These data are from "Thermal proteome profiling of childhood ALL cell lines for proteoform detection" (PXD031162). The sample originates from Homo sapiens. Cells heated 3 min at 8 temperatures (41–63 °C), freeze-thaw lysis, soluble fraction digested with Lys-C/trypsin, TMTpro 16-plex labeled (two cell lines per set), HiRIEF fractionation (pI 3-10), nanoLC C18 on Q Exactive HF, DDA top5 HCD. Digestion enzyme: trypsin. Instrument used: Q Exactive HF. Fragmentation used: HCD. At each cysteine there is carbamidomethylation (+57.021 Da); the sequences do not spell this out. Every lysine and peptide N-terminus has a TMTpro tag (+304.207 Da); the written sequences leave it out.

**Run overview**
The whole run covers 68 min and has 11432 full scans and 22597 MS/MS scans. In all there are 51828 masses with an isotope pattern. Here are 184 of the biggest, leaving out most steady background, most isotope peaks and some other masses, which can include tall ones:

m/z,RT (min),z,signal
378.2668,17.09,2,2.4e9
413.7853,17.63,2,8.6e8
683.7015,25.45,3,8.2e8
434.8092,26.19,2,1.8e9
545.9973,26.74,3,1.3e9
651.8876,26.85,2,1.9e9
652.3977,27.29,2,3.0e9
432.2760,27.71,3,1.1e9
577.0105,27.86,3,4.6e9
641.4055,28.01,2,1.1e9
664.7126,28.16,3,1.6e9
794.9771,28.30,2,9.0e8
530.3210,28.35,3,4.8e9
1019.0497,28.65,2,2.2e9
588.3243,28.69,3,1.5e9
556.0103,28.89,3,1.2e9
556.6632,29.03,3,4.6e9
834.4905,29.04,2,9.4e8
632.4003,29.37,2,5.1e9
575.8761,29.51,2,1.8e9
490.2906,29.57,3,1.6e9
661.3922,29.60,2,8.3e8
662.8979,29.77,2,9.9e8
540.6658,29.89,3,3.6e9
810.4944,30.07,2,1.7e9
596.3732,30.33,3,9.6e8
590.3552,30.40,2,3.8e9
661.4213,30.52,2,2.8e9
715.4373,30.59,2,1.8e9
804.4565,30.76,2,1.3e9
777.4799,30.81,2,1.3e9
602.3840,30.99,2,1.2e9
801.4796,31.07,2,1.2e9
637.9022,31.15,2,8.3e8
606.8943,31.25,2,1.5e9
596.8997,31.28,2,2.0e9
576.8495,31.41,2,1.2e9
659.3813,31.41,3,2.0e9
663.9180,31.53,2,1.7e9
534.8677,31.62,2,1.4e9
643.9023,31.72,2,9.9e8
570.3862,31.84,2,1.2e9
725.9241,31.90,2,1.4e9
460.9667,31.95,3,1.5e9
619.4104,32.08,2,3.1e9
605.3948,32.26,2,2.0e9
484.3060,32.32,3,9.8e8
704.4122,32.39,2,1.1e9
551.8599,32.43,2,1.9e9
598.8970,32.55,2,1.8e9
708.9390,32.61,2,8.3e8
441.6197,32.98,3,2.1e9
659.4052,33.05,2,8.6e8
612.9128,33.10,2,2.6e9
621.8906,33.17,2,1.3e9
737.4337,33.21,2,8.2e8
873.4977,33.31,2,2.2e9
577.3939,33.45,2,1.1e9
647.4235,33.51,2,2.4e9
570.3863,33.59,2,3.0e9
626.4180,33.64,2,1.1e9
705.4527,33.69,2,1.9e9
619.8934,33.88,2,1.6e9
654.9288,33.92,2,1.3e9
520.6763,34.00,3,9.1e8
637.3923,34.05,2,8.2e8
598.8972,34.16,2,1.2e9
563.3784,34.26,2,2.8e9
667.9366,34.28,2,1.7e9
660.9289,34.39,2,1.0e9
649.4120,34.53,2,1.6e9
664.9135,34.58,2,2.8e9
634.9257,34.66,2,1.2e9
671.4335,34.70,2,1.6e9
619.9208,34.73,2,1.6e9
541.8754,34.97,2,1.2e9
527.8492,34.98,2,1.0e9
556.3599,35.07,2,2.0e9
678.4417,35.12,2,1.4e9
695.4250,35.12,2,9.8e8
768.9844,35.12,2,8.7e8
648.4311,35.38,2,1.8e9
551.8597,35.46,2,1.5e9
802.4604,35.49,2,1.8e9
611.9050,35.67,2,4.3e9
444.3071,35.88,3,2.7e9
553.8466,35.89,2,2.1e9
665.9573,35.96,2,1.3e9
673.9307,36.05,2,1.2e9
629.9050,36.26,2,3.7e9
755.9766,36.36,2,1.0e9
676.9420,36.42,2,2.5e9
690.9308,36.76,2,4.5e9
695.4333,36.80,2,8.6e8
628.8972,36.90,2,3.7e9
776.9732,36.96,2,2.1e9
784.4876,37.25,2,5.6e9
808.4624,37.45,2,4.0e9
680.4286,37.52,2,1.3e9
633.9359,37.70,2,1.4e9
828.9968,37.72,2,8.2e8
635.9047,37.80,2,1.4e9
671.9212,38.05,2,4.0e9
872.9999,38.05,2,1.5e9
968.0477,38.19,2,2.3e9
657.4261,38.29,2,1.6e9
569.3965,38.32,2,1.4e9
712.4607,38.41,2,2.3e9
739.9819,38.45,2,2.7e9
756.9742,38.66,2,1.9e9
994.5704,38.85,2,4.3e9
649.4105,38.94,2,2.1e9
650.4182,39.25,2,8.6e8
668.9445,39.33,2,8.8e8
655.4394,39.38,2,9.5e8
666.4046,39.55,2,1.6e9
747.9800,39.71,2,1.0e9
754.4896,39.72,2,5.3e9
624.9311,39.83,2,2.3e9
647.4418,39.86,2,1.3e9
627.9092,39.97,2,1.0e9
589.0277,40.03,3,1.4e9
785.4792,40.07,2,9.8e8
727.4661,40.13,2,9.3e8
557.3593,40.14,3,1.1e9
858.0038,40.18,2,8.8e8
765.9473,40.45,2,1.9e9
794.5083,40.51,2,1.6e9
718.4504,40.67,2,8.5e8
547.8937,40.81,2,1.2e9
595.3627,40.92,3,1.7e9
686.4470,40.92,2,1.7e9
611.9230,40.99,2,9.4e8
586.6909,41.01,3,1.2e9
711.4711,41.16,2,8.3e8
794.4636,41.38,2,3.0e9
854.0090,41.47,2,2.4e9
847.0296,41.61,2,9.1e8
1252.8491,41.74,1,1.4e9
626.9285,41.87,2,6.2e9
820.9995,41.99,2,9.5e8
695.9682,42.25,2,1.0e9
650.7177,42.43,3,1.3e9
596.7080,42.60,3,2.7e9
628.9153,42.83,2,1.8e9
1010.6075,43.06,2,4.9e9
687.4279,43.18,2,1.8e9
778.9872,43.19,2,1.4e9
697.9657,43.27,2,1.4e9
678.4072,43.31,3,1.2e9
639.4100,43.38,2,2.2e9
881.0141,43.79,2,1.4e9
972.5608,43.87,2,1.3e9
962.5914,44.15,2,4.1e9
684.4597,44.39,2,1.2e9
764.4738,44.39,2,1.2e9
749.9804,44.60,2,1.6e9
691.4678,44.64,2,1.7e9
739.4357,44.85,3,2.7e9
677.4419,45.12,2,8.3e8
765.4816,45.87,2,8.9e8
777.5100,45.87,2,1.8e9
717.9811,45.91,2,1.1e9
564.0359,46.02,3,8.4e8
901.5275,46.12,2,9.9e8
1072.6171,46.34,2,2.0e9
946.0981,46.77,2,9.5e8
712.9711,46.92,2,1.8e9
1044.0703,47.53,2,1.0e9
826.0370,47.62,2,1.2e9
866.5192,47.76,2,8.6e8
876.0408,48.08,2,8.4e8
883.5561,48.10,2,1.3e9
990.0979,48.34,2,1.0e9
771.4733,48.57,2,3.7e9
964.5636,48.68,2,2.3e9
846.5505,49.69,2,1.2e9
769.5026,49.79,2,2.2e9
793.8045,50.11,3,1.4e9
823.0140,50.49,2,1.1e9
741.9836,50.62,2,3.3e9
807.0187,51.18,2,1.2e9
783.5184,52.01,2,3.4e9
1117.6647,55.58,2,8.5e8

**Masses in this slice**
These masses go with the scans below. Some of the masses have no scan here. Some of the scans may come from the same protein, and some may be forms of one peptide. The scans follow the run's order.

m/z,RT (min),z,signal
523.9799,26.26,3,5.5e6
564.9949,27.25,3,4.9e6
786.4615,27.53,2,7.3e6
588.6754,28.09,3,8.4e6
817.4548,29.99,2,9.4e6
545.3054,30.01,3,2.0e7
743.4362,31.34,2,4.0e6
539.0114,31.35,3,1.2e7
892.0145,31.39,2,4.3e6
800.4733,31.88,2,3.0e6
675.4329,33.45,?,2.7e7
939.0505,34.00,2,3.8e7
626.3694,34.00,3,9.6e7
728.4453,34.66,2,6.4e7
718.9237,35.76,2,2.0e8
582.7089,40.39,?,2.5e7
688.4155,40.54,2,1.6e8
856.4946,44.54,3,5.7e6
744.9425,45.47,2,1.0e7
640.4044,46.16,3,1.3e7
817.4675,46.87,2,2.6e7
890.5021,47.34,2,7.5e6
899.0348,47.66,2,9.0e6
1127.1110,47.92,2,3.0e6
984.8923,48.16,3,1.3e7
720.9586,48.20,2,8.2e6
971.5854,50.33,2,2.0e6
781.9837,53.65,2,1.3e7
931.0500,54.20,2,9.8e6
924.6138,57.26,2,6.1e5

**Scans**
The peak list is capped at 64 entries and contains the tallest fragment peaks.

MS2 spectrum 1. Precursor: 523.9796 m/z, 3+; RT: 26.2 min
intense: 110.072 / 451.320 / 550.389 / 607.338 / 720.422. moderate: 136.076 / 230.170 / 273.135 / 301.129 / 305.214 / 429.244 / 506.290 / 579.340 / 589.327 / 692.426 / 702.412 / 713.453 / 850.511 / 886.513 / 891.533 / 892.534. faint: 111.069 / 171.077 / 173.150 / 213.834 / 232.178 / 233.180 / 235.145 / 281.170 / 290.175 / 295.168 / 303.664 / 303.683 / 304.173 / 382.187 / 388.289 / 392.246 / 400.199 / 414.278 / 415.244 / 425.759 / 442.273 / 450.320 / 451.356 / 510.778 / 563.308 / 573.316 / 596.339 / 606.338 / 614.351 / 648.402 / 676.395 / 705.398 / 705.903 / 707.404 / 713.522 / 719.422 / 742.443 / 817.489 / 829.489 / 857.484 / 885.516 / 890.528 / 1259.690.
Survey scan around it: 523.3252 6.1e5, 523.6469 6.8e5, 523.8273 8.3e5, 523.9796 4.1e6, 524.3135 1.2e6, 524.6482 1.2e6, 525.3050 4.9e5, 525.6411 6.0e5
What it could be:
  SNTLHYVK, firm
Source protein: Xaa-Pro aminopeptidase 3 (XPNPEP3, Q9NQH7)
Identified fragments: 451.320 is y1; 550.389 is y2; 713.453 is y3; 850.511 is y4; 425.759 is y4(2+); 392.246 is b1; 506.290 is b2; 607.338 is b3; 720.422 is b4; 857.484 is b5; 429.244 is b5(2+); 510.778 is b6(2+); 589.327 is b3-H2O; 702.412 is b4-H2O; 579.340 is a3; 692.426 is a4; 829.489 is a5; 273.135 is int. HY-CO; 301.129 is int. HY; 400.199 is int. HYV; 110.072 is immonium H; 136.076 is immonium Y; 305.214 is whole tag

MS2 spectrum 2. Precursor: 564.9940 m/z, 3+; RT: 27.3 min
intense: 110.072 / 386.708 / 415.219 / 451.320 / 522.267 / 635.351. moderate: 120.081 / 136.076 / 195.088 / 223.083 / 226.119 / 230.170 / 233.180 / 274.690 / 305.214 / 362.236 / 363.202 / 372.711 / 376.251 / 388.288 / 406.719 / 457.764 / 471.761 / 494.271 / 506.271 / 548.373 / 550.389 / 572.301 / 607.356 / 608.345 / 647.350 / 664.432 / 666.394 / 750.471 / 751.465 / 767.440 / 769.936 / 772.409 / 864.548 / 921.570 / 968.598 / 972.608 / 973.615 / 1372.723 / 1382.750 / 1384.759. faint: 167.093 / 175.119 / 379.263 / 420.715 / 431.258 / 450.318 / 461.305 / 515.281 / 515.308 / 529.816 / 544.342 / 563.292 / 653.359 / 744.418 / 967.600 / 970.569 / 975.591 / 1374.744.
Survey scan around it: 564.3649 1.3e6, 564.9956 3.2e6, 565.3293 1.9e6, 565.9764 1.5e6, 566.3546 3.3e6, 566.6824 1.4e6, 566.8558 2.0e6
What it could be:
  GCIHGLSNVK, firm
Source protein: Isocitrate dehydrogenase [NADP], mitochondrial (IDH2, P48735)
Identified fragments: 451.320 is y1; 550.389 is y2; 664.432 is y3; 751.465 is y4; 864.548 is y5; 921.570 is y6; 529.816 is y7(2+); 362.236 is b1; 522.267 is b2; 635.351 is b3; 772.409 is b4; 386.708 is b4(2+); 415.219 is b5(2+); 471.761 is b6(2+); 515.281 is b7(2+); 572.301 is b8(2+); 506.271 is b7-H2O(2+); 563.292 is b8-H2O(2+); 494.271 is a2; 607.356 is a3; 744.418 is a4; 167.093 is int. HG-CO; 195.088 is int. HG; 110.072 is immonium H; 305.214 is whole tag

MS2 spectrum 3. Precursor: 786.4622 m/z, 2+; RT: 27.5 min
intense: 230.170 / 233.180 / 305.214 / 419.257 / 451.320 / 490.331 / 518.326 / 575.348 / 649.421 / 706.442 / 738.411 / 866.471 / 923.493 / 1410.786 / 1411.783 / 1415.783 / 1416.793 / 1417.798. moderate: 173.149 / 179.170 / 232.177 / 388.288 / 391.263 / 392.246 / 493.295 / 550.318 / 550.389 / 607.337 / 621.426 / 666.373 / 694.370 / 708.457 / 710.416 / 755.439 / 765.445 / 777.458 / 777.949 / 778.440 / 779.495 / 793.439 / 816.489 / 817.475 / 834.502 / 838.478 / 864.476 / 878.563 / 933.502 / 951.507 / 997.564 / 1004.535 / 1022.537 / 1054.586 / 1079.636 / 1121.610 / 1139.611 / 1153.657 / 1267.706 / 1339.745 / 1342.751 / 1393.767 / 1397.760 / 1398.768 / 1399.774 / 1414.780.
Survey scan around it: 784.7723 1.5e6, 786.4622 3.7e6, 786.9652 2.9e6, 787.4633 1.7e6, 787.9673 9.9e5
What it could be:
  STGGSVASAVK, good
Source protein: Histone deacetylase 1 (HDAC1, Q13547)
Identified fragments: 451.320 is y1; 550.389 is y2; 621.426 is y3; 708.457 is y4; 779.495 is y5; 878.563 is y6; 1079.636 is y9; 392.246 is b1; 493.295 is b2; 550.318 is b3; 607.337 is b4; 694.370 is b5; 793.439 is b6; 864.476 is b7; 951.507 is b8; 1022.537 is b9; 1121.610 is b10; 933.502 is b8-H2O; 1004.535 is b9-H2O; 666.373 is a5; 765.445 is a6; 777.458 is precursor-H2O(2+); 777.949 is precursor-NH3(2+); 305.214 is whole tag

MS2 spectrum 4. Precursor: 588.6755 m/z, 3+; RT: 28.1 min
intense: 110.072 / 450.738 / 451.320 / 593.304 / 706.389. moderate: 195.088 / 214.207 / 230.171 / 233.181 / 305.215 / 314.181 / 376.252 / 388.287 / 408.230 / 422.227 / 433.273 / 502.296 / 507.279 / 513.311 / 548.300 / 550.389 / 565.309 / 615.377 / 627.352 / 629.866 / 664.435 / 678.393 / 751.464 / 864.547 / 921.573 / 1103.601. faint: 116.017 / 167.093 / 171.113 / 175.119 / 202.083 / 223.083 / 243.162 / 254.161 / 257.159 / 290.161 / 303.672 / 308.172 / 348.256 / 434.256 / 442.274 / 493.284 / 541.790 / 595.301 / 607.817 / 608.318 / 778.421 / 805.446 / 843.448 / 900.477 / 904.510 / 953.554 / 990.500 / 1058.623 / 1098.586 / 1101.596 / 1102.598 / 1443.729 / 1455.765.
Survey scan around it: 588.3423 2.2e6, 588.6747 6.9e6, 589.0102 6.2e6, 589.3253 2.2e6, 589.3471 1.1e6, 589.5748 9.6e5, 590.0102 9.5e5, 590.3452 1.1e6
Against scan 2, this peptide measures about 71.04 Da heavier. Recurring here: scan 2's y1, y2, y3, y4, y5 and y6. Moved by the same mass, divided by the ion's charge: that scan's b1 to 433.273 (b2 here), b2 to 593.304 (b3 here), b3 to 706.389 (b4 here), b4 to 843.448 (b5 here), b4(2+) to 422.227 (b5(2+) here).
What it could be:
  AGCIHGLSNVK, firm
Source protein: Isocitrate dehydrogenase [NADP], mitochondrial (IDH2, P48735)
Identified fragments: 451.320 is y1; 550.389 is y2; 664.435 is y3; 751.464 is y4; 864.547 is y5; 921.573 is y6; 1058.623 is y7; 376.252 is b1; 433.273 is b2; 593.304 is b3; 706.389 is b4; 843.448 is b5; 422.227 is b5(2+); 900.477 is b6; 450.738 is b6(2+); 507.279 is b7(2+); 607.817 is b9(2+); 541.790 is b8-H2O(2+); 348.256 is a1; 565.309 is a3; 678.393 is a4; 167.093 is int. HG-CO; 171.113 is int. GL; 195.088 is int. HG; 202.083 is int. SN; 308.172 is int. IHG; 110.072 is immonium H; 305.215 is whole tag; 608.318 is b9(2+) iso1

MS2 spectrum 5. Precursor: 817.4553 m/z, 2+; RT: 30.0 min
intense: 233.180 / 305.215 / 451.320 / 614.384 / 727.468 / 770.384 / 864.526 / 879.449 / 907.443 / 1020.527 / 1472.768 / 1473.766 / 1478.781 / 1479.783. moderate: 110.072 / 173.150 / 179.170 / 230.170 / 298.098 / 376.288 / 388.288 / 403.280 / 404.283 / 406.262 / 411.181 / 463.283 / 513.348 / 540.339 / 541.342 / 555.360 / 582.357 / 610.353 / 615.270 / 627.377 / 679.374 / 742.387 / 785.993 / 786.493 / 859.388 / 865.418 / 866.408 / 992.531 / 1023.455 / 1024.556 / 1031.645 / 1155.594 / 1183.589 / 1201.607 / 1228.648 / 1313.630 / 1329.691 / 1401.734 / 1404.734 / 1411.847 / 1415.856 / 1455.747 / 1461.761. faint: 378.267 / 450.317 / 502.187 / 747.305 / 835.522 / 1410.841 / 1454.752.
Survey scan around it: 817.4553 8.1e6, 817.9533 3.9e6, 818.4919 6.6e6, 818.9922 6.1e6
What it could be:
  TGFCHLYK, firm
Source protein: Dipeptidyl peptidase 9 (DPP9, Q86TI2)
Identified fragments: 451.320 is y1; 614.384 is y2; 727.468 is y3; 864.526 is y4; 1024.556 is y5; 1228.648 is y7; 406.262 is b1; 463.283 is b2; 610.353 is b3; 770.384 is b4; 907.443 is b5; 1020.527 is b6; 1183.589 is b7; 378.267 is a1; 582.357 is a3; 742.387 is a4; 879.449 is a5; 992.531 is a6; 1155.594 is a7; 298.098 is int. CH; 411.181 is int. CHL; 502.187 is int. GFCH; 110.072 is immonium H; 305.215 is whole tag

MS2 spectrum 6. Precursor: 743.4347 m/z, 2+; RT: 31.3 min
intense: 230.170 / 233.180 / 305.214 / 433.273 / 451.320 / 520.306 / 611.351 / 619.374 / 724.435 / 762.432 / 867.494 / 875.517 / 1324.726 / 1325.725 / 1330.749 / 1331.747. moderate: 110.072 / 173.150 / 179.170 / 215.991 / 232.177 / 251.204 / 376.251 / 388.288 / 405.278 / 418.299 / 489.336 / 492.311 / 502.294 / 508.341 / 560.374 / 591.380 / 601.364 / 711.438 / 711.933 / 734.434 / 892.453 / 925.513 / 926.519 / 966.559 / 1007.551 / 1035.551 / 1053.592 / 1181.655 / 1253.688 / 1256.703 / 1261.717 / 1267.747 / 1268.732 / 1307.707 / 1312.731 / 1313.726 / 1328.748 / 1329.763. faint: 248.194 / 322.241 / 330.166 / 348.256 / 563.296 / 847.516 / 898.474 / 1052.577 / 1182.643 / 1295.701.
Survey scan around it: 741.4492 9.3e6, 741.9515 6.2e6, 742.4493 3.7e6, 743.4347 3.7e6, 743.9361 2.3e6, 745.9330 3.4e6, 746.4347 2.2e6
What it could be:
  QSVE(+14.02)LCK, good
Source protein: Clathrin heavy chain 1 (CLTC, Q00610) (or a close relative)
Identified fragments: 451.320 is y1; 611.351 is y2; 724.435 is y3; 867.494 is y4; 966.559 is y5; 1053.592 is y6; 433.273 is b1; 520.306 is b2; 619.374 is b3; 762.432 is b4; 875.517 is b5; 1035.551 is b6; 502.294 is b2-H2O; 601.364 is b3-H2O; 405.278 is a1; 492.311 is a2; 591.380 is a3; 847.516 is a5; 1007.551 is a6; 734.434 is precursor-H2O(2+); 330.166 is int. SVE(+14.02); 305.214 is whole tag

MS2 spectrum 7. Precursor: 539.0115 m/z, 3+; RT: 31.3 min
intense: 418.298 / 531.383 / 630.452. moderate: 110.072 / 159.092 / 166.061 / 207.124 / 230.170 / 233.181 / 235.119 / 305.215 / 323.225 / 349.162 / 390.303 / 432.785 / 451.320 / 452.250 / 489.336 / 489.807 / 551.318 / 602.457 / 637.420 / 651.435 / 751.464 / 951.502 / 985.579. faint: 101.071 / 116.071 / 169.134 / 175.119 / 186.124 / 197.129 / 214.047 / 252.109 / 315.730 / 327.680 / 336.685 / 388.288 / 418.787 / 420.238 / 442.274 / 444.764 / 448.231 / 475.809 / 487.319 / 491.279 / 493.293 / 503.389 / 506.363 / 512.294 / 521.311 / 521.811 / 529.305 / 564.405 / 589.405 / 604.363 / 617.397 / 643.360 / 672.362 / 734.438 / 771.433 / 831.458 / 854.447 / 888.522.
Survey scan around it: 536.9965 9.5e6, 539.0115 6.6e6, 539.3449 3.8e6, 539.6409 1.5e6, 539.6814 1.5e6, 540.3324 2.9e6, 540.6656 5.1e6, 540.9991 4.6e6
What it could be:
  IIVPHNVSK, firm
Source protein: Enhancer of mRNA-decapping protein 3 (EDC3, Q96F86)
Identified fragments: 451.320 is y1; 637.420 is y3; 751.464 is y4; 888.522 is y5; 444.764 is y5(2+); 985.579 is y6; 493.293 is y6(2+); 418.298 is b1; 531.383 is b2; 630.452 is b3; 432.785 is b5(2+); 489.807 is b6(2+); 734.438 is y4-NH3; 390.303 is a1; 503.389 is a2; 602.457 is a3; 169.134 is int. VP-CO; 197.129 is int. VP; 207.124 is int. PH-CO; 235.119 is int. PH; 252.109 is int. HN; 349.162 is int. PHN; 448.231 is int. VPHN; 110.072 is immonium H; 305.215 is whole tag

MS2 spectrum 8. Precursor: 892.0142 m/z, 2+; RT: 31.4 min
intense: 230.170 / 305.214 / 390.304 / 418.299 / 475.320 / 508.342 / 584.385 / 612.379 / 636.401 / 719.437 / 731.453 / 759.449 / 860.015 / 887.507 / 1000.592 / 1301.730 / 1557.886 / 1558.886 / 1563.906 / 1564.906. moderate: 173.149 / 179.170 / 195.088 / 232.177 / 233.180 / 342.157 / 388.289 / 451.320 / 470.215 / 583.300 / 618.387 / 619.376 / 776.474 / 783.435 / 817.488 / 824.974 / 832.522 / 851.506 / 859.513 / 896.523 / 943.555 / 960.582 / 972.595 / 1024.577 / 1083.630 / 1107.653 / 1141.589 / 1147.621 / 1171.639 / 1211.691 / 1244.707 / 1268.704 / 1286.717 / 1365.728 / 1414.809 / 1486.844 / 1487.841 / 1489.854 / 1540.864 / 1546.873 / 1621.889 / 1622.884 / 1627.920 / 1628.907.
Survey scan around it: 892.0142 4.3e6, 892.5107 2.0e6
What it could be:
  IGHFQLM(+15.99)QGK, firm
Source protein: Isovaleryl-CoA dehydrogenase, mitochondrial (IVD, P26440)
Identified fragments: 451.320 is y1; 508.342 is y2; 636.401 is y3; 783.435 is y4; 896.523 is y5; 1024.577 is y6; 1171.639 is y7; 1365.728 is y9; 418.299 is b1; 475.320 is b2; 612.379 is b3; 759.449 is b4; 887.507 is b5; 1000.592 is b6; 1147.621 is b7; 618.387 is y3-H2O; 619.376 is y3-NH3; 719.437 is y4-CH4SO; 832.522 is y5-CH4SO; 960.582 is y6-CH4SO; 1107.653 is y7-CH4SO; 1244.707 is y8-CH4SO; 1301.730 is y9-CH4SO; 1083.630 is b7-CH4SO; 1211.691 is b8-CH4SO; 1268.704 is b9-CH4SO; 390.304 is a1; 584.385 is a3; 731.453 is a4; 859.513 is a5; 972.595 is a6; 860.015 is precursor-CH4SO(2+); 342.157 is int. GHF; 470.215 is int. GHFQ; 305.214 is whole tag

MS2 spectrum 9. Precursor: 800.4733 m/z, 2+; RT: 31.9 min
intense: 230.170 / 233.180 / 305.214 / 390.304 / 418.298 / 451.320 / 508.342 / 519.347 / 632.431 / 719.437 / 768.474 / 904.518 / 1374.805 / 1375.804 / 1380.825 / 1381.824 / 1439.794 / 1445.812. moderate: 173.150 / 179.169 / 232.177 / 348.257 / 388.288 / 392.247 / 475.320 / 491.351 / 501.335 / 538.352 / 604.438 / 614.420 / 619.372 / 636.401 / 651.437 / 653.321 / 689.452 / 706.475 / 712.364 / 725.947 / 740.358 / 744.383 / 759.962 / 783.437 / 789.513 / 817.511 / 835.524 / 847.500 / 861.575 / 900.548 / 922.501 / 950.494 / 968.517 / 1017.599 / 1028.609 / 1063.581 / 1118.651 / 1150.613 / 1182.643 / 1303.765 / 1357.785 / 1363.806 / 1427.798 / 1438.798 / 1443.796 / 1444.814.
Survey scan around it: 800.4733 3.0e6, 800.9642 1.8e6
What it could be:
  LTIGQM(+15.99)QGK, firm
Source protein: Protein phosphatase methylesterase 1 (PPME1, Q9Y570)
Identified fragments: 451.320 is y1; 508.342 is y2; 636.401 is y3; 783.437 is y4; 968.517 is y6; 1182.643 is y8; 418.298 is b1; 519.347 is b2; 632.431 is b3; 689.452 is b4; 817.511 is b5; 619.372 is y3-NH3; 719.437 is y4-CH4SO; 847.500 is y5-CH4SO; 904.518 is y6-CH4SO; 1017.599 is y7-CH4SO; 1118.651 is y8-CH4SO; 501.335 is b2-H2O; 614.420 is b3-H2O; 900.548 is b6-CH4SO; 1028.609 is b7-CH4SO; 390.304 is a1; 491.351 is a2; 604.438 is a3; 789.513 is a5; 768.474 is precursor-CH4SO(2+); 305.214 is whole tag

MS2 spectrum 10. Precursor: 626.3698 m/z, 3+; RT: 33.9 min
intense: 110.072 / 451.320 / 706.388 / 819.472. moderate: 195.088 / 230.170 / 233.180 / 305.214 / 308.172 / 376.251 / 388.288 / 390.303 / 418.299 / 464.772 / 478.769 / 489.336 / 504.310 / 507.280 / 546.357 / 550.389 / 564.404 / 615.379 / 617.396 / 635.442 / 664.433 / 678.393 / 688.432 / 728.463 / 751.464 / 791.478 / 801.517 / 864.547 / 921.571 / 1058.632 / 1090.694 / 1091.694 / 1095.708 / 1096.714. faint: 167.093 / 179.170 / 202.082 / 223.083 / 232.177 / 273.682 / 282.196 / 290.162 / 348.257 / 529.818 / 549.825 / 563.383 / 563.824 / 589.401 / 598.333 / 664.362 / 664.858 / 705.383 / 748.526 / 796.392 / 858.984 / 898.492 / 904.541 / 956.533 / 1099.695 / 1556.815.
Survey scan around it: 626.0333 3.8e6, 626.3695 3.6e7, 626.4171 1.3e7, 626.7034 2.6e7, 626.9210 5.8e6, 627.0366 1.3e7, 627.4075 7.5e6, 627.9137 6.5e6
Against scan 4, this peptide measures about 113.08 Da heavier. Recurring here: that scan's y1, y2, y3, y4, y5, y6 and y7. Shifted by that mass: scan 4's b1 to 489.336 (b2 here), b2 to 546.357 (b3 here), b3 to 706.388 (b4 here), b4 to 819.472 (b5 here), b5 to 956.533 (b6 here).
What it could be:
  LAGCIHGLSNVK, firm
Source protein: Isocitrate dehydrogenase [NADP], mitochondrial (IDH2, P48735)
Identified fragments: 451.320 is y1; 550.389 is y2; 664.433 is y3; 751.464 is y4; 864.547 is y5; 921.571 is y6; 1058.632 is y7; 529.818 is y7(2+); 418.299 is b1; 489.336 is b2; 546.357 is b3; 706.388 is b4; 819.472 is b5; 956.533 is b6; 478.769 is b6(2+); 507.280 is b7(2+); 563.824 is b8(2+); 664.362 is b10(2+); 904.541 is y6-NH3; 598.333 is b9-H2O(2+); 705.383 is b11-NH3(2+); 390.303 is a1; 678.393 is a4; 791.478 is a5; 167.093 is int. HG-CO; 195.088 is int. HG; 202.082 is int. SN; 308.172 is int. IHG; 110.072 is immonium H; 305.214 is whole tag; 664.858 is b10(2+) iso1

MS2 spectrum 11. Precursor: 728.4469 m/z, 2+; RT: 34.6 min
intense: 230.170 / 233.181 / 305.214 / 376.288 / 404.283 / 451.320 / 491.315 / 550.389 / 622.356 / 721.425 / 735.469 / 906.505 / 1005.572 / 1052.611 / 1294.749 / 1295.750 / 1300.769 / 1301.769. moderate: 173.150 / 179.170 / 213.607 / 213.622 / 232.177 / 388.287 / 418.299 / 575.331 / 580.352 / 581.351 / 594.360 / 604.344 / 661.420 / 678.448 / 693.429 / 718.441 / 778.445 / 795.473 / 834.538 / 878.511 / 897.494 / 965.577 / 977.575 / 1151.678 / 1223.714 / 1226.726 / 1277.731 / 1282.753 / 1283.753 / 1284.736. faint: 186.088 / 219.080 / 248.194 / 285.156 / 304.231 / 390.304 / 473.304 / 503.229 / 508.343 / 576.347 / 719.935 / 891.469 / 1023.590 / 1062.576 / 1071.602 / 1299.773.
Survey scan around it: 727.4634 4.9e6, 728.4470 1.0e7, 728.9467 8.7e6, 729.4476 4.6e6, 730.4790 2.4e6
What it could be:
  VSMVGQVK, firm
Source protein: Protein phosphatase methylesterase 1 (PPME1, Q9Y570)
Identified fragments: 451.320 is y1; 550.389 is y2; 678.448 is y3; 735.469 is y4; 834.538 is y5; 965.577 is y6; 1052.611 is y7; 404.283 is b1; 491.315 is b2; 622.356 is b3; 721.425 is b4; 778.445 is b5; 906.505 is b6; 1005.572 is b7; 661.420 is y3-NH3; 718.441 is y4-NH3; 473.304 is b2-H2O; 604.344 is b3-H2O; 376.288 is a1; 594.360 is a3; 693.429 is a4; 878.511 is a6; 977.575 is a7; 719.935 is precursor-NH3(2+); 186.088 is int. GQ; 219.080 is int. SM; 285.156 is int. VGQ; 305.214 is whole tag

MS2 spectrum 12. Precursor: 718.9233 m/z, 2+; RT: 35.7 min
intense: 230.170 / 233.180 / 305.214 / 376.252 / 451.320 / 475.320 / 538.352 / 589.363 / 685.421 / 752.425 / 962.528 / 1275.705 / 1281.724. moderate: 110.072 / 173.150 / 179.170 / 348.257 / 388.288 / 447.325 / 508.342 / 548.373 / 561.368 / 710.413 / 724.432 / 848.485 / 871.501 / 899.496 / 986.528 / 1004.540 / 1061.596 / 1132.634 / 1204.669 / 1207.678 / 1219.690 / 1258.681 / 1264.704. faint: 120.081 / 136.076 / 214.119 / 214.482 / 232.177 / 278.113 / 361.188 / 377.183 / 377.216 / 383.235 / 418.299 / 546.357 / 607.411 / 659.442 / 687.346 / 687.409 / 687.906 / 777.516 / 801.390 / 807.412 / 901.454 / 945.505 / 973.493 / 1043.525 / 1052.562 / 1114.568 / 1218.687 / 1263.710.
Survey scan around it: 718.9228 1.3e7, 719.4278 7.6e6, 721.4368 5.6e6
What it could be:
  AVNYFSK, firm
Source protein: Clathrin heavy chain 1 (CLTC, Q00610)
Identified fragments: 451.320 is y1; 538.352 is y2; 685.421 is y3; 848.485 is y4; 962.528 is y5; 1061.596 is y6; 376.252 is b1; 475.320 is b2; 589.363 is b3; 752.425 is b4; 899.496 is b5; 986.528 is b6; 945.505 is y5-NH3; 348.257 is a1; 447.325 is a2; 561.368 is a3; 724.432 is a4; 871.501 is a5; 710.413 is precursor-NH3(2+); 214.119 is int. VN; 278.113 is int. NY; 377.183 is int. VNY; 120.081 is immonium F; 136.076 is immonium Y; 305.214 is whole tag

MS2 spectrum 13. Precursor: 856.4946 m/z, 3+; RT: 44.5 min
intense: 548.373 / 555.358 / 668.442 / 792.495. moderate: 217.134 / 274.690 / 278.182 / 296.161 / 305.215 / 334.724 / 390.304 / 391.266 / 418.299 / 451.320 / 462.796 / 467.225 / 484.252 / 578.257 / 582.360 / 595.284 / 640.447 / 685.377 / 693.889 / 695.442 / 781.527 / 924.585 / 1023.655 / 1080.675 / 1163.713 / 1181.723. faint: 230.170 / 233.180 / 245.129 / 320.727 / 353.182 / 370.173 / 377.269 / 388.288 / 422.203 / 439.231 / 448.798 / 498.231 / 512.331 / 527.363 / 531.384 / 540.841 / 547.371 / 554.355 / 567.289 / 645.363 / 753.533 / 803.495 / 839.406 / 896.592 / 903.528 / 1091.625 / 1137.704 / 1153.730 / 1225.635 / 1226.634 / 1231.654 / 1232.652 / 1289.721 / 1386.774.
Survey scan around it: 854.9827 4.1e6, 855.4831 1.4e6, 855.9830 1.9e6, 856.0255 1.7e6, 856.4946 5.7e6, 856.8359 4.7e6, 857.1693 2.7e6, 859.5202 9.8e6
What it could be:
  LHIIE(+14.02)VGTPPTGNQPFPK, good
Source protein: Clathrin heavy chain 1 (CLTC, Q00610)
Identified fragments: 451.320 is y1; 548.373 is y2; 274.690 is y2(2+); 695.442 is y3; 792.495 is y4; 1091.625 is y7; 1289.721 is y9; 645.363 is y9(2+); 1386.774 is y10; 693.889 is y10(2+); 418.299 is b1; 555.358 is b2; 278.182 is b2(2+); 668.442 is b3; 334.724 is b3(2+); 781.527 is b4; 391.266 is b4(2+); 924.585 is b5; 462.796 is b5(2+); 1023.655 is b6; 512.331 is b6(2+); 1080.675 is b7; 540.841 is b7(2+); 1181.723 is b8; 903.528 is y5-NH3; 685.377 is y10-NH3(2+); 1163.713 is b8-H2O; 582.360 is b8-H2O(2+); 390.304 is a1; 527.363 is a2; 640.447 is a3; 753.533 is a4; 896.592 is a5; 1153.730 is a8; 217.134 is int. PF-CO; 245.129 is int. PF; 296.161 is int. TPP; 353.182 is int. GTPP; 370.173 is int. PTGN; 467.225 is int. PPTGN; 498.231 is int. PTGNQ; 595.284 is int. PPTGNQ; 305.215 is whole tag

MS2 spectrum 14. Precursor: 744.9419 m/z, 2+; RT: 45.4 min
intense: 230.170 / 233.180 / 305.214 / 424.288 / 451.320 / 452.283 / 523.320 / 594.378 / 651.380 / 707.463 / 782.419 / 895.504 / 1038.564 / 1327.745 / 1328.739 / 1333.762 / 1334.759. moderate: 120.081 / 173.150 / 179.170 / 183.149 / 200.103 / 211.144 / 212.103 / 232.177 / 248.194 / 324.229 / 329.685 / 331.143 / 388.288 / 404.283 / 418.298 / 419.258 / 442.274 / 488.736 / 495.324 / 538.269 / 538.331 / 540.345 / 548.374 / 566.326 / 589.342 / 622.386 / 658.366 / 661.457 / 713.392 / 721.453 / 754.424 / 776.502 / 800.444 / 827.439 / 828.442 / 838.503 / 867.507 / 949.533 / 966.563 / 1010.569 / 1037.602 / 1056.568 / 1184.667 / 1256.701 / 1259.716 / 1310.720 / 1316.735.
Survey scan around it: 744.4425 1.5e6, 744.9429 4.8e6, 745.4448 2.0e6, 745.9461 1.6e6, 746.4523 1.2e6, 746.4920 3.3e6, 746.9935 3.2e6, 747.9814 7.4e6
What it could be:
  FAQMLE(+14.02)K, good
Source protein: Isocitrate dehydrogenase [NADP], mitochondrial (IDH2, P48735)
Identified fragments: 451.320 is y1; 594.378 is y2; 707.463 is y3; 838.503 is y4; 966.563 is y5; 1037.602 is y6; 452.283 is b1; 523.320 is b2; 651.380 is b3; 782.419 is b4; 895.504 is b5; 1038.564 is b6; 949.533 is y5-NH3; 424.288 is a1; 495.324 is a2; 754.424 is a4; 867.507 is a5; 1010.569 is a6; 200.103 is int. AQ; 331.143 is int. AQM; 120.081 is immonium F; 305.214 is whole tag

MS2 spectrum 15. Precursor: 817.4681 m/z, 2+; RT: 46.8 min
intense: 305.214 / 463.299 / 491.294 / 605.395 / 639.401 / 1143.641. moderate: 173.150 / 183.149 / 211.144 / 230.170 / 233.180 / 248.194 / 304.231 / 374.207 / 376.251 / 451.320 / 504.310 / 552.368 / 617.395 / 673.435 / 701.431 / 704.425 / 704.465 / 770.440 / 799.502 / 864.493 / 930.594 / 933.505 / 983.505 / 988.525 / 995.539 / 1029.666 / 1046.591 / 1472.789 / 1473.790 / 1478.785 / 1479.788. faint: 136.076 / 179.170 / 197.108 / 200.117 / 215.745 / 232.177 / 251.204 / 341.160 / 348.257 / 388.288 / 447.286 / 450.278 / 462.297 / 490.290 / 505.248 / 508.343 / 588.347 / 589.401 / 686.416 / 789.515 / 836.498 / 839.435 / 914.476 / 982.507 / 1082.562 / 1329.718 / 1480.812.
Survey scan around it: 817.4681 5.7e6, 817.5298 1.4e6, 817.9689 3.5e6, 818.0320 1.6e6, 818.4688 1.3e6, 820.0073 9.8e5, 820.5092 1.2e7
What it could be:
  WPLYMSTK, firm
Source protein: Isocitrate dehydrogenase [NADP], mitochondrial (IDH2, P48735)
Identified fragments: 451.320 is y1; 552.368 is y2; 639.401 is y3; 770.440 is y4; 933.505 is y5; 1046.591 is y6; 1143.641 is y7; 491.294 is b1; 588.347 is b2; 701.431 is b3; 864.493 is b4; 995.539 is b5; 1082.562 is b6; 463.299 is a1; 673.435 is a3; 836.498 is a4; 183.149 is int. PL-CO; 211.144 is int. PL; 374.207 is int. PLY; 505.248 is int. PLYM; 136.076 is immonium Y; 305.214 is whole tag

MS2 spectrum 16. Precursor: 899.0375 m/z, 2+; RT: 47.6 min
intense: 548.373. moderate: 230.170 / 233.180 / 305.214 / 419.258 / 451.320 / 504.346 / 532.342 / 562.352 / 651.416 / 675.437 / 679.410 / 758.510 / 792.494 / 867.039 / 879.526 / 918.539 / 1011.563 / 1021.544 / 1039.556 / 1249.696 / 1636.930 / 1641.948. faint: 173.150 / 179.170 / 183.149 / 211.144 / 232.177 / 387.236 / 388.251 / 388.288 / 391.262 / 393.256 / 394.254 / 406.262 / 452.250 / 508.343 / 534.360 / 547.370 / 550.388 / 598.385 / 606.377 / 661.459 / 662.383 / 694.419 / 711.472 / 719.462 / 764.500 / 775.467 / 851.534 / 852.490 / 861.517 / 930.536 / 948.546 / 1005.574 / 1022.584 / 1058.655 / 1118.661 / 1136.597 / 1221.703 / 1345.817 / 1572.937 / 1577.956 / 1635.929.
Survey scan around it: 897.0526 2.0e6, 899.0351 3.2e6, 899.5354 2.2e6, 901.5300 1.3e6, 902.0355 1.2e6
What it could be:
  NLFLSCPIPK, firm
Source protein: Protein phosphatase methylesterase 1 (PPME1, Q9Y570)
Identified fragments: 451.320 is y1; 548.373 is y2; 661.459 is y3; 758.510 is y4; 918.539 is y5; 1005.574 is y6; 1118.661 is y7; 419.258 is b1; 532.342 is b2; 679.410 is b3; 792.494 is b4; 879.526 is b5; 1039.556 is b6; 1249.696 is b8; 662.383 is b3-NH3; 775.467 is b4-NH3; 861.517 is b5-H2O; 1021.544 is b6-H2O; 391.262 is a1; 504.346 is a2; 651.416 is a3; 764.500 is a4; 851.534 is a5; 1011.563 is a6; 1221.703 is a8; 183.149 is int. PI-CO; 211.144 is int. PI; 305.214 is whole tag

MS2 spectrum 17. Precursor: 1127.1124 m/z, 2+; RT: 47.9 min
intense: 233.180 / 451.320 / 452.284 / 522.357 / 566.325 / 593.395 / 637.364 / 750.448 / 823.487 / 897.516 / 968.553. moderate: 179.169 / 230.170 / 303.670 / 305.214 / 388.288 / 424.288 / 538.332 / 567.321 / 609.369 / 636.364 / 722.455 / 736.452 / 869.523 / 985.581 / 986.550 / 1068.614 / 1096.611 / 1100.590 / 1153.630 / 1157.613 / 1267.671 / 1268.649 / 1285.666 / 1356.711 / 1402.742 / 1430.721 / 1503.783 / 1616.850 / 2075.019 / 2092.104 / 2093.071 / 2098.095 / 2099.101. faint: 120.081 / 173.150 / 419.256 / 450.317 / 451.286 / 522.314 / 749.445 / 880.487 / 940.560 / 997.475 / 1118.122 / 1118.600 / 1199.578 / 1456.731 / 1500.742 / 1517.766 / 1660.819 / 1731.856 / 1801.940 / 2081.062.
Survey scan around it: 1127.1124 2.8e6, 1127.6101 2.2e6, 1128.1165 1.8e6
What it could be:
  FNALFAQGNYSE(+14.02)AAK, good
Source protein: Clathrin heavy chain 1 (CLTC, Q00610)
Identified fragments: 451.320 is y1; 522.357 is y2; 593.395 is y3; 736.452 is y4; 823.487 is y5; 986.550 is y6; 1100.590 is y7; 1157.613 is y8; 1285.666 is y9; 1356.711 is y10; 1503.783 is y11; 1616.850 is y12; 1801.940 is y14; 452.284 is b1; 566.325 is b2; 637.364 is b3; 750.448 is b4; 897.516 is b5; 968.553 is b6; 1096.611 is b7; 1153.630 is b8; 1267.671 is b9; 1517.766 is b11; 1660.819 is b12; 1731.856 is b13; 1268.649 is y9-NH3; 880.487 is b5-NH3; 1500.742 is b11-NH3; 424.288 is a1; 538.332 is a2; 609.369 is a3; 722.455 is a4; 869.523 is a5; 940.560 is a6; 1068.614 is a7; 1118.600 is precursor-NH3(2+); 120.081 is immonium F; 305.214 is whole tag

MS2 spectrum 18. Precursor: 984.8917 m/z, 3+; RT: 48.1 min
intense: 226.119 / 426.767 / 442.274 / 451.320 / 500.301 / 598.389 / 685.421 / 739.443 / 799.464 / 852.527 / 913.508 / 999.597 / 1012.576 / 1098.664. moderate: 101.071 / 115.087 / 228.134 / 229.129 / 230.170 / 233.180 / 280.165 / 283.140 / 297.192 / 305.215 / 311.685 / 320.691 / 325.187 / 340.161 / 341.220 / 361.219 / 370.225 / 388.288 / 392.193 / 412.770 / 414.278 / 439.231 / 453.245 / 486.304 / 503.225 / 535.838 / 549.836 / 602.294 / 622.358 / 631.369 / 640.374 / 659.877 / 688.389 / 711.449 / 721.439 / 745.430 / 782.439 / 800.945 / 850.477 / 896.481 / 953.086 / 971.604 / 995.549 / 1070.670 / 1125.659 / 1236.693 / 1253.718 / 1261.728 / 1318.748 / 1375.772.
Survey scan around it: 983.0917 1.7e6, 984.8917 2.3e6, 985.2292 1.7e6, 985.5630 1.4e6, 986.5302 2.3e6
What it could be:
  HPTVLFVYGGPQVQLVNNSFK, firm
Source protein: Dipeptidyl peptidase 9 (DPP9, Q86TI2)
Identified fragments: 451.320 is y1; 598.389 is y2; 685.421 is y3; 799.464 is y4; 913.508 is y5; 1012.576 is y6; 1125.659 is y7; 1253.718 is y8; 442.274 is b1; 640.374 is b3; 320.691 is b3(2+); 739.443 is b4; 370.225 is b4(2+); 852.527 is b5; 426.767 is b5(2+); 999.597 is b6; 500.301 is b6(2+); 1098.664 is b7; 549.836 is b7(2+); 1261.728 is b8; 631.369 is b8(2+); 1318.748 is b9; 659.877 is b9(2+); 1375.772 is b10; 688.389 is b10(2+); 800.945 is b12(2+); 850.477 is b13(2+); 782.439 is y4-NH3; 896.481 is y5-NH3; 995.549 is y6-NH3; 1236.693 is y8-NH3; 622.358 is b3-H2O; 311.685 is b3-H2O(2+); 721.439 is b4-H2O; 361.219 is b4-H2O(2+); 414.278 is a1; 711.449 is a4; 971.604 is a6; 1070.670 is a7; 226.119 is int. PQ; 228.134 is int. QV; 283.140 is int. GPQ; 325.187 is int. PQV; 340.161 is int. GGPQ; 341.220 is int. VQL; 453.245 is int. PQVQ; 101.071 is immonium Q; 305.215 is whole tag

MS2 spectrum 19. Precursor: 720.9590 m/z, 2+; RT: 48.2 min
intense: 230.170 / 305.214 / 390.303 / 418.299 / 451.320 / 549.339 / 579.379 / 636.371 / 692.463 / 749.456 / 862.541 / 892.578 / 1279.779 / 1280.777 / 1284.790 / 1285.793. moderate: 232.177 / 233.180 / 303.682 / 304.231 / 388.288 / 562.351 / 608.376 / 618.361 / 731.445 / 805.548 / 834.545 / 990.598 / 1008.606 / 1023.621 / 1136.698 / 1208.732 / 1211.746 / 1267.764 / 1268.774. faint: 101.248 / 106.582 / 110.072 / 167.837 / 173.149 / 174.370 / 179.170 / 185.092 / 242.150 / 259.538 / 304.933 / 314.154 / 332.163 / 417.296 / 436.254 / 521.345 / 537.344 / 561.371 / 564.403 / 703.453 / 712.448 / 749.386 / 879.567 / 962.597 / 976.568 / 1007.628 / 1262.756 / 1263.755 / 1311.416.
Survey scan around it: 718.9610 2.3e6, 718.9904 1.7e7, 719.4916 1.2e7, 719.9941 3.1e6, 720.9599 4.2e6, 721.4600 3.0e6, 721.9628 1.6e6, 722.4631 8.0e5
What it could be:
  LMSLIQK, firm
Source protein: Xaa-Pro aminopeptidase 3 (XPNPEP3, Q9NQH7)
Identified fragments: 451.320 is y1; 579.379 is y2; 692.463 is y3; 805.548 is y4; 892.578 is y5; 1023.621 is y6; 418.299 is b1; 549.339 is b2; 636.371 is b3; 749.456 is b4; 862.541 is b5; 990.598 is b6; 561.371 is y2-H2O; 562.351 is y2-NH3; 618.361 is b3-H2O; 731.445 is b4-H2O; 390.303 is a1; 521.345 is a2; 608.376 is a3; 834.545 is a5; 962.597 is a6; 712.448 is precursor-NH3(2+); 242.150 is int. IQ; 314.154 is int. MSL-H2O; 332.163 is int. MSL; 305.214 is whole tag

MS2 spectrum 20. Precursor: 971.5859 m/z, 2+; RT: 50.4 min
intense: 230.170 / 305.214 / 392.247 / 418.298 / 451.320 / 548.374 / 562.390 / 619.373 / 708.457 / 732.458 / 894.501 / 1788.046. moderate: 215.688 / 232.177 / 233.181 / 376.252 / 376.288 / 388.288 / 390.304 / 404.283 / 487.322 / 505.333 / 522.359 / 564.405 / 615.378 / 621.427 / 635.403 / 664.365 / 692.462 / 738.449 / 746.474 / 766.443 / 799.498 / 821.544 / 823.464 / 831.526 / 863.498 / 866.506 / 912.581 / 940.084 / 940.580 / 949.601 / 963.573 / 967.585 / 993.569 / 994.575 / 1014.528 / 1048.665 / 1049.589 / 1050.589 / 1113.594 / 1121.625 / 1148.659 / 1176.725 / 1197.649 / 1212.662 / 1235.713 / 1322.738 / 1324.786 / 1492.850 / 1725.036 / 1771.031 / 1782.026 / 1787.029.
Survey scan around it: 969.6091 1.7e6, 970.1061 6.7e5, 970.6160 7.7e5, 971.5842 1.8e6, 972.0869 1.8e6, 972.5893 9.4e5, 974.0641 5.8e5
What it could be:
  SLNFGAVGALSGIK, firm
Source protein: Threonine aspartase 1 (TASP1, Q9H6P5)
Identified fragments: 451.320 is y1; 564.405 is y2; 621.427 is y3; 708.457 is y4; 821.544 is y5; 949.601 is y7; 1048.665 is y8; 1176.725 is y10; 392.247 is b1; 505.333 is b2; 619.373 is b3; 766.443 is b4; 823.464 is b5; 894.501 is b6; 993.569 is b7; 1050.589 is b8; 1121.625 is b9; 487.322 is b2-H2O; 738.449 is a4; 866.506 is a6; 305.214 is whole tag; 994.575 is b7 iso1

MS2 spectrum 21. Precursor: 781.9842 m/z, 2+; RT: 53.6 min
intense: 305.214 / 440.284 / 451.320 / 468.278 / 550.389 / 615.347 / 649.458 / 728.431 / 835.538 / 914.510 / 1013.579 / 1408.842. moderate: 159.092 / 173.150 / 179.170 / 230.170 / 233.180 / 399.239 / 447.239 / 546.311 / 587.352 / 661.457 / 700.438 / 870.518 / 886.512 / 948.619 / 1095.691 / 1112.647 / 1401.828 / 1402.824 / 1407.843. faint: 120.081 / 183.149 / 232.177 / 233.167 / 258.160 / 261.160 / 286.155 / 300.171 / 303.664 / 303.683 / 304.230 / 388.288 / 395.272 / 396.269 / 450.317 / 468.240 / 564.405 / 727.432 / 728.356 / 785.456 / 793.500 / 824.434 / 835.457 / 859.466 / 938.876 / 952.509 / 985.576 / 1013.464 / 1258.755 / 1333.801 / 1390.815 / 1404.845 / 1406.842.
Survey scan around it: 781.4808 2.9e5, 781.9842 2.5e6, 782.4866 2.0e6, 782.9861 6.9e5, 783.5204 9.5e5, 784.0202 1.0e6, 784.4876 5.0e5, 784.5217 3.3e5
What it could be:
  YFLWVVK, firm
Source protein: Growth factor receptor-bound protein 2 (GRB2, P62993)
Identified fragments: 451.320 is y1; 550.389 is y2; 649.458 is y3; 835.538 is y4; 948.619 is y5; 1095.691 is y6; 468.278 is b1; 615.347 is b2; 728.431 is b3; 914.510 is b4; 1013.579 is b5; 1112.647 is b6; 440.284 is a1; 587.352 is a2; 700.438 is a3; 886.512 is a4; 233.167 is int. FL-CO; 258.160 is int. WV-CO; 261.160 is int. FL; 286.155 is int. WV; 300.171 is int. LW; 399.239 is int. LWV; 447.239 is int. FLW; 546.311 is int. FLWV; 120.081 is immonium F; 159.092 is immonium W; 305.214 is whole tag

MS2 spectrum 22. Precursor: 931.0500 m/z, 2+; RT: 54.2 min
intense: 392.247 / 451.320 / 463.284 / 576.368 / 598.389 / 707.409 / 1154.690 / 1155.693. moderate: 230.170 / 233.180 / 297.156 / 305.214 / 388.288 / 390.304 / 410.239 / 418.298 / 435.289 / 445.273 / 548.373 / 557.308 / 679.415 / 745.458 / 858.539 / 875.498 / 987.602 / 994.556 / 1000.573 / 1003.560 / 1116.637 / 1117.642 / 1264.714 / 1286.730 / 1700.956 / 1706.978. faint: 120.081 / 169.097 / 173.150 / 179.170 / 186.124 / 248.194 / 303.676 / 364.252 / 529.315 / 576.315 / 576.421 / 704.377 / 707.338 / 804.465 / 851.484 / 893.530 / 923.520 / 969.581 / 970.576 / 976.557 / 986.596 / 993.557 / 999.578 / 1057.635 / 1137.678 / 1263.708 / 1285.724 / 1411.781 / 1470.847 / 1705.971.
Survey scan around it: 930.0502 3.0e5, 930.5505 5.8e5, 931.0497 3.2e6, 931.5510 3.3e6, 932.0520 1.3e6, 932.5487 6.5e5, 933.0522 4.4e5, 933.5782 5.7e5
What it could be:
  SALMPAQLFFK, firm
Source protein: Phosphatidylinositol 3-kinase catalytic subunit type 3 (PIK3C3, Q8NEB9)
Identified fragments: 451.320 is y1; 598.389 is y2; 745.458 is y3; 858.539 is y4; 986.596 is y5; 1057.635 is y6; 1154.690 is y7; 1285.724 is y8; 392.247 is b1; 463.284 is b2; 576.368 is b3; 707.409 is b4; 804.465 is b5; 875.498 is b6; 1003.560 is b7; 1116.637 is b8; 1263.708 is b9; 969.581 is y5-NH3; 445.273 is b2-H2O; 364.252 is a1; 435.289 is a2; 548.373 is a3; 679.415 is a4; 169.097 is int. PA; 297.156 is int. PAQ; 410.239 is int. PAQL; 557.308 is int. PAQLF; 704.377 is int. PAQLFF; 120.081 is immonium F; 305.214 is whole tag; 987.602 is y5 iso1; 1264.714 is b9 iso1

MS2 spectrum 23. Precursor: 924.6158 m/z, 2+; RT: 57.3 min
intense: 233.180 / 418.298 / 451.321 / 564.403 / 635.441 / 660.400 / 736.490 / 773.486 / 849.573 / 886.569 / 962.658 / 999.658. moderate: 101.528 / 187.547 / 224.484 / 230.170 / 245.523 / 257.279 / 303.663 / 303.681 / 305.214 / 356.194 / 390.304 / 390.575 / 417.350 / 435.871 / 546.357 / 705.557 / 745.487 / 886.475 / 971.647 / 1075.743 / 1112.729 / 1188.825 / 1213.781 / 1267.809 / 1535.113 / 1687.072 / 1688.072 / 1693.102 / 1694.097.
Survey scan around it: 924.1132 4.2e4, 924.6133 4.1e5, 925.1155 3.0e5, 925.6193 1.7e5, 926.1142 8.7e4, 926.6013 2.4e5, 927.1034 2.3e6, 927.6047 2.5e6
What it could be:
  LQNLLILTAIK, firm
Source protein: Clathrin heavy chain 1 (CLTC, Q00610) (or a close relative)
Identified fragments: 451.321 is y1; 564.403 is y2; 635.441 is y3; 736.490 is y4; 849.573 is y5; 962.658 is y6; 1075.743 is y7; 1188.825 is y8; 418.298 is b1; 546.357 is b2; 660.400 is b3; 773.486 is b4; 886.569 is b5; 999.658 is b6; 1112.729 is b7; 1213.781 is b8; 390.304 is a1; 745.487 is a4; 356.194 is int. QNL; 305.214 is whole tag

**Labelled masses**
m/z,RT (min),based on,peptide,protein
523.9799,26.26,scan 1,SNTLHYVK,XPNPEP3
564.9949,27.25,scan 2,GCIHGLSNVK,IDH2
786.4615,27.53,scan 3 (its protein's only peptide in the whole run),STGGSVASAVK,HDAC1 (rests on one peptide)
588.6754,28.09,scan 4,AGCIHGLSNVK,IDH2
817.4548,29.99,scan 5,TGFCHLYK,DPP9
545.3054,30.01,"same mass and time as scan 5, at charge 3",TGFCHLYK,DPP9
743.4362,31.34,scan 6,QSVE(+14.02)LCK,CLTC (or a close relative)
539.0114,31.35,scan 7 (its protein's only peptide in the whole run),IIVPHNVSK,EDC3 (rests on one peptide)
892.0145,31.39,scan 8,IGHFQLM(+15.99)QGK,IVD
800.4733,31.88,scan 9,LTIGQM(+15.99)QGK,PPME1
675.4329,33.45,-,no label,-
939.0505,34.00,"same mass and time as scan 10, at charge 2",LAGCIHGLSNVK,IDH2
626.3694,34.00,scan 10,LAGCIHGLSNVK,IDH2
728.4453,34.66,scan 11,VSMVGQVK,PPME1
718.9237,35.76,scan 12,AVNYFSK,CLTC
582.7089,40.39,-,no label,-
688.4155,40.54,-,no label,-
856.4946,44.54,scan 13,LHIIE(+14.02)VGTPPTGNQPFPK,CLTC
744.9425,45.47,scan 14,FAQMLE(+14.02)K,IDH2
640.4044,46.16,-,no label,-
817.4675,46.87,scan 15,WPLYMSTK,IDH2
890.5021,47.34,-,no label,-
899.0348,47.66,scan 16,NLFLSCPIPK,PPME1
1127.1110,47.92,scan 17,FNALFAQGNYSE(+14.02)AAK,CLTC
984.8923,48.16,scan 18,HPTVLFVYGGPQVQLVNNSFK,DPP9
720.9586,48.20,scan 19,LMSLIQK,XPNPEP3
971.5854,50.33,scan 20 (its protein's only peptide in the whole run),SLNFGAVGALSGIK,TASP1 (rests on one peptide)
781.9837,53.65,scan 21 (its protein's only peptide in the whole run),YFLWVVK,GRB2 (rests on one peptide)
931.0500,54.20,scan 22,SALMPAQLFFK,PIK3C3
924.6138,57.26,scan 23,LQNLLILTAIK,CLTC (or a close relative)

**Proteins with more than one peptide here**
- Scans 1 and 19: 2 peptides of Xaa-Pro aminopeptidase 3 (XPNPEP3, Q9NQH7). These scans cover residues 79-85 and 310-317 of its 507 residues.
- Scans 2, 4, 10, 14 and 15: 5 peptides of Isocitrate dehydrogenase [NADP], mitochondrial (IDH2, P48735). These scans cover residues 244-251, 394-400 and 415-426 of its 452 residues.
- Scans 5 and 18: 2 peptides of Dipeptidyl peptidase 9 (DPP9, Q86TI2). These scans cover residues 449-456 and 637-657 of its 863 residues.
- Scans 6, 12, 13, 17 and 23: 5 peptides of Clathrin heavy chain 1 (CLTC, Q00610). These scans cover residues 228-245, 368-382, 1024-1034, 1435-1441 and 1523-1529 of its 1675 residues. 2 of the peptides could also come from a close relative.
- Scans 9, 11 and 16: 3 peptides of Protein phosphatase methylesterase 1 (PPME1, Q9Y570). These scans cover residues 229-236, 307-316 and 330-338 of its 386 residues.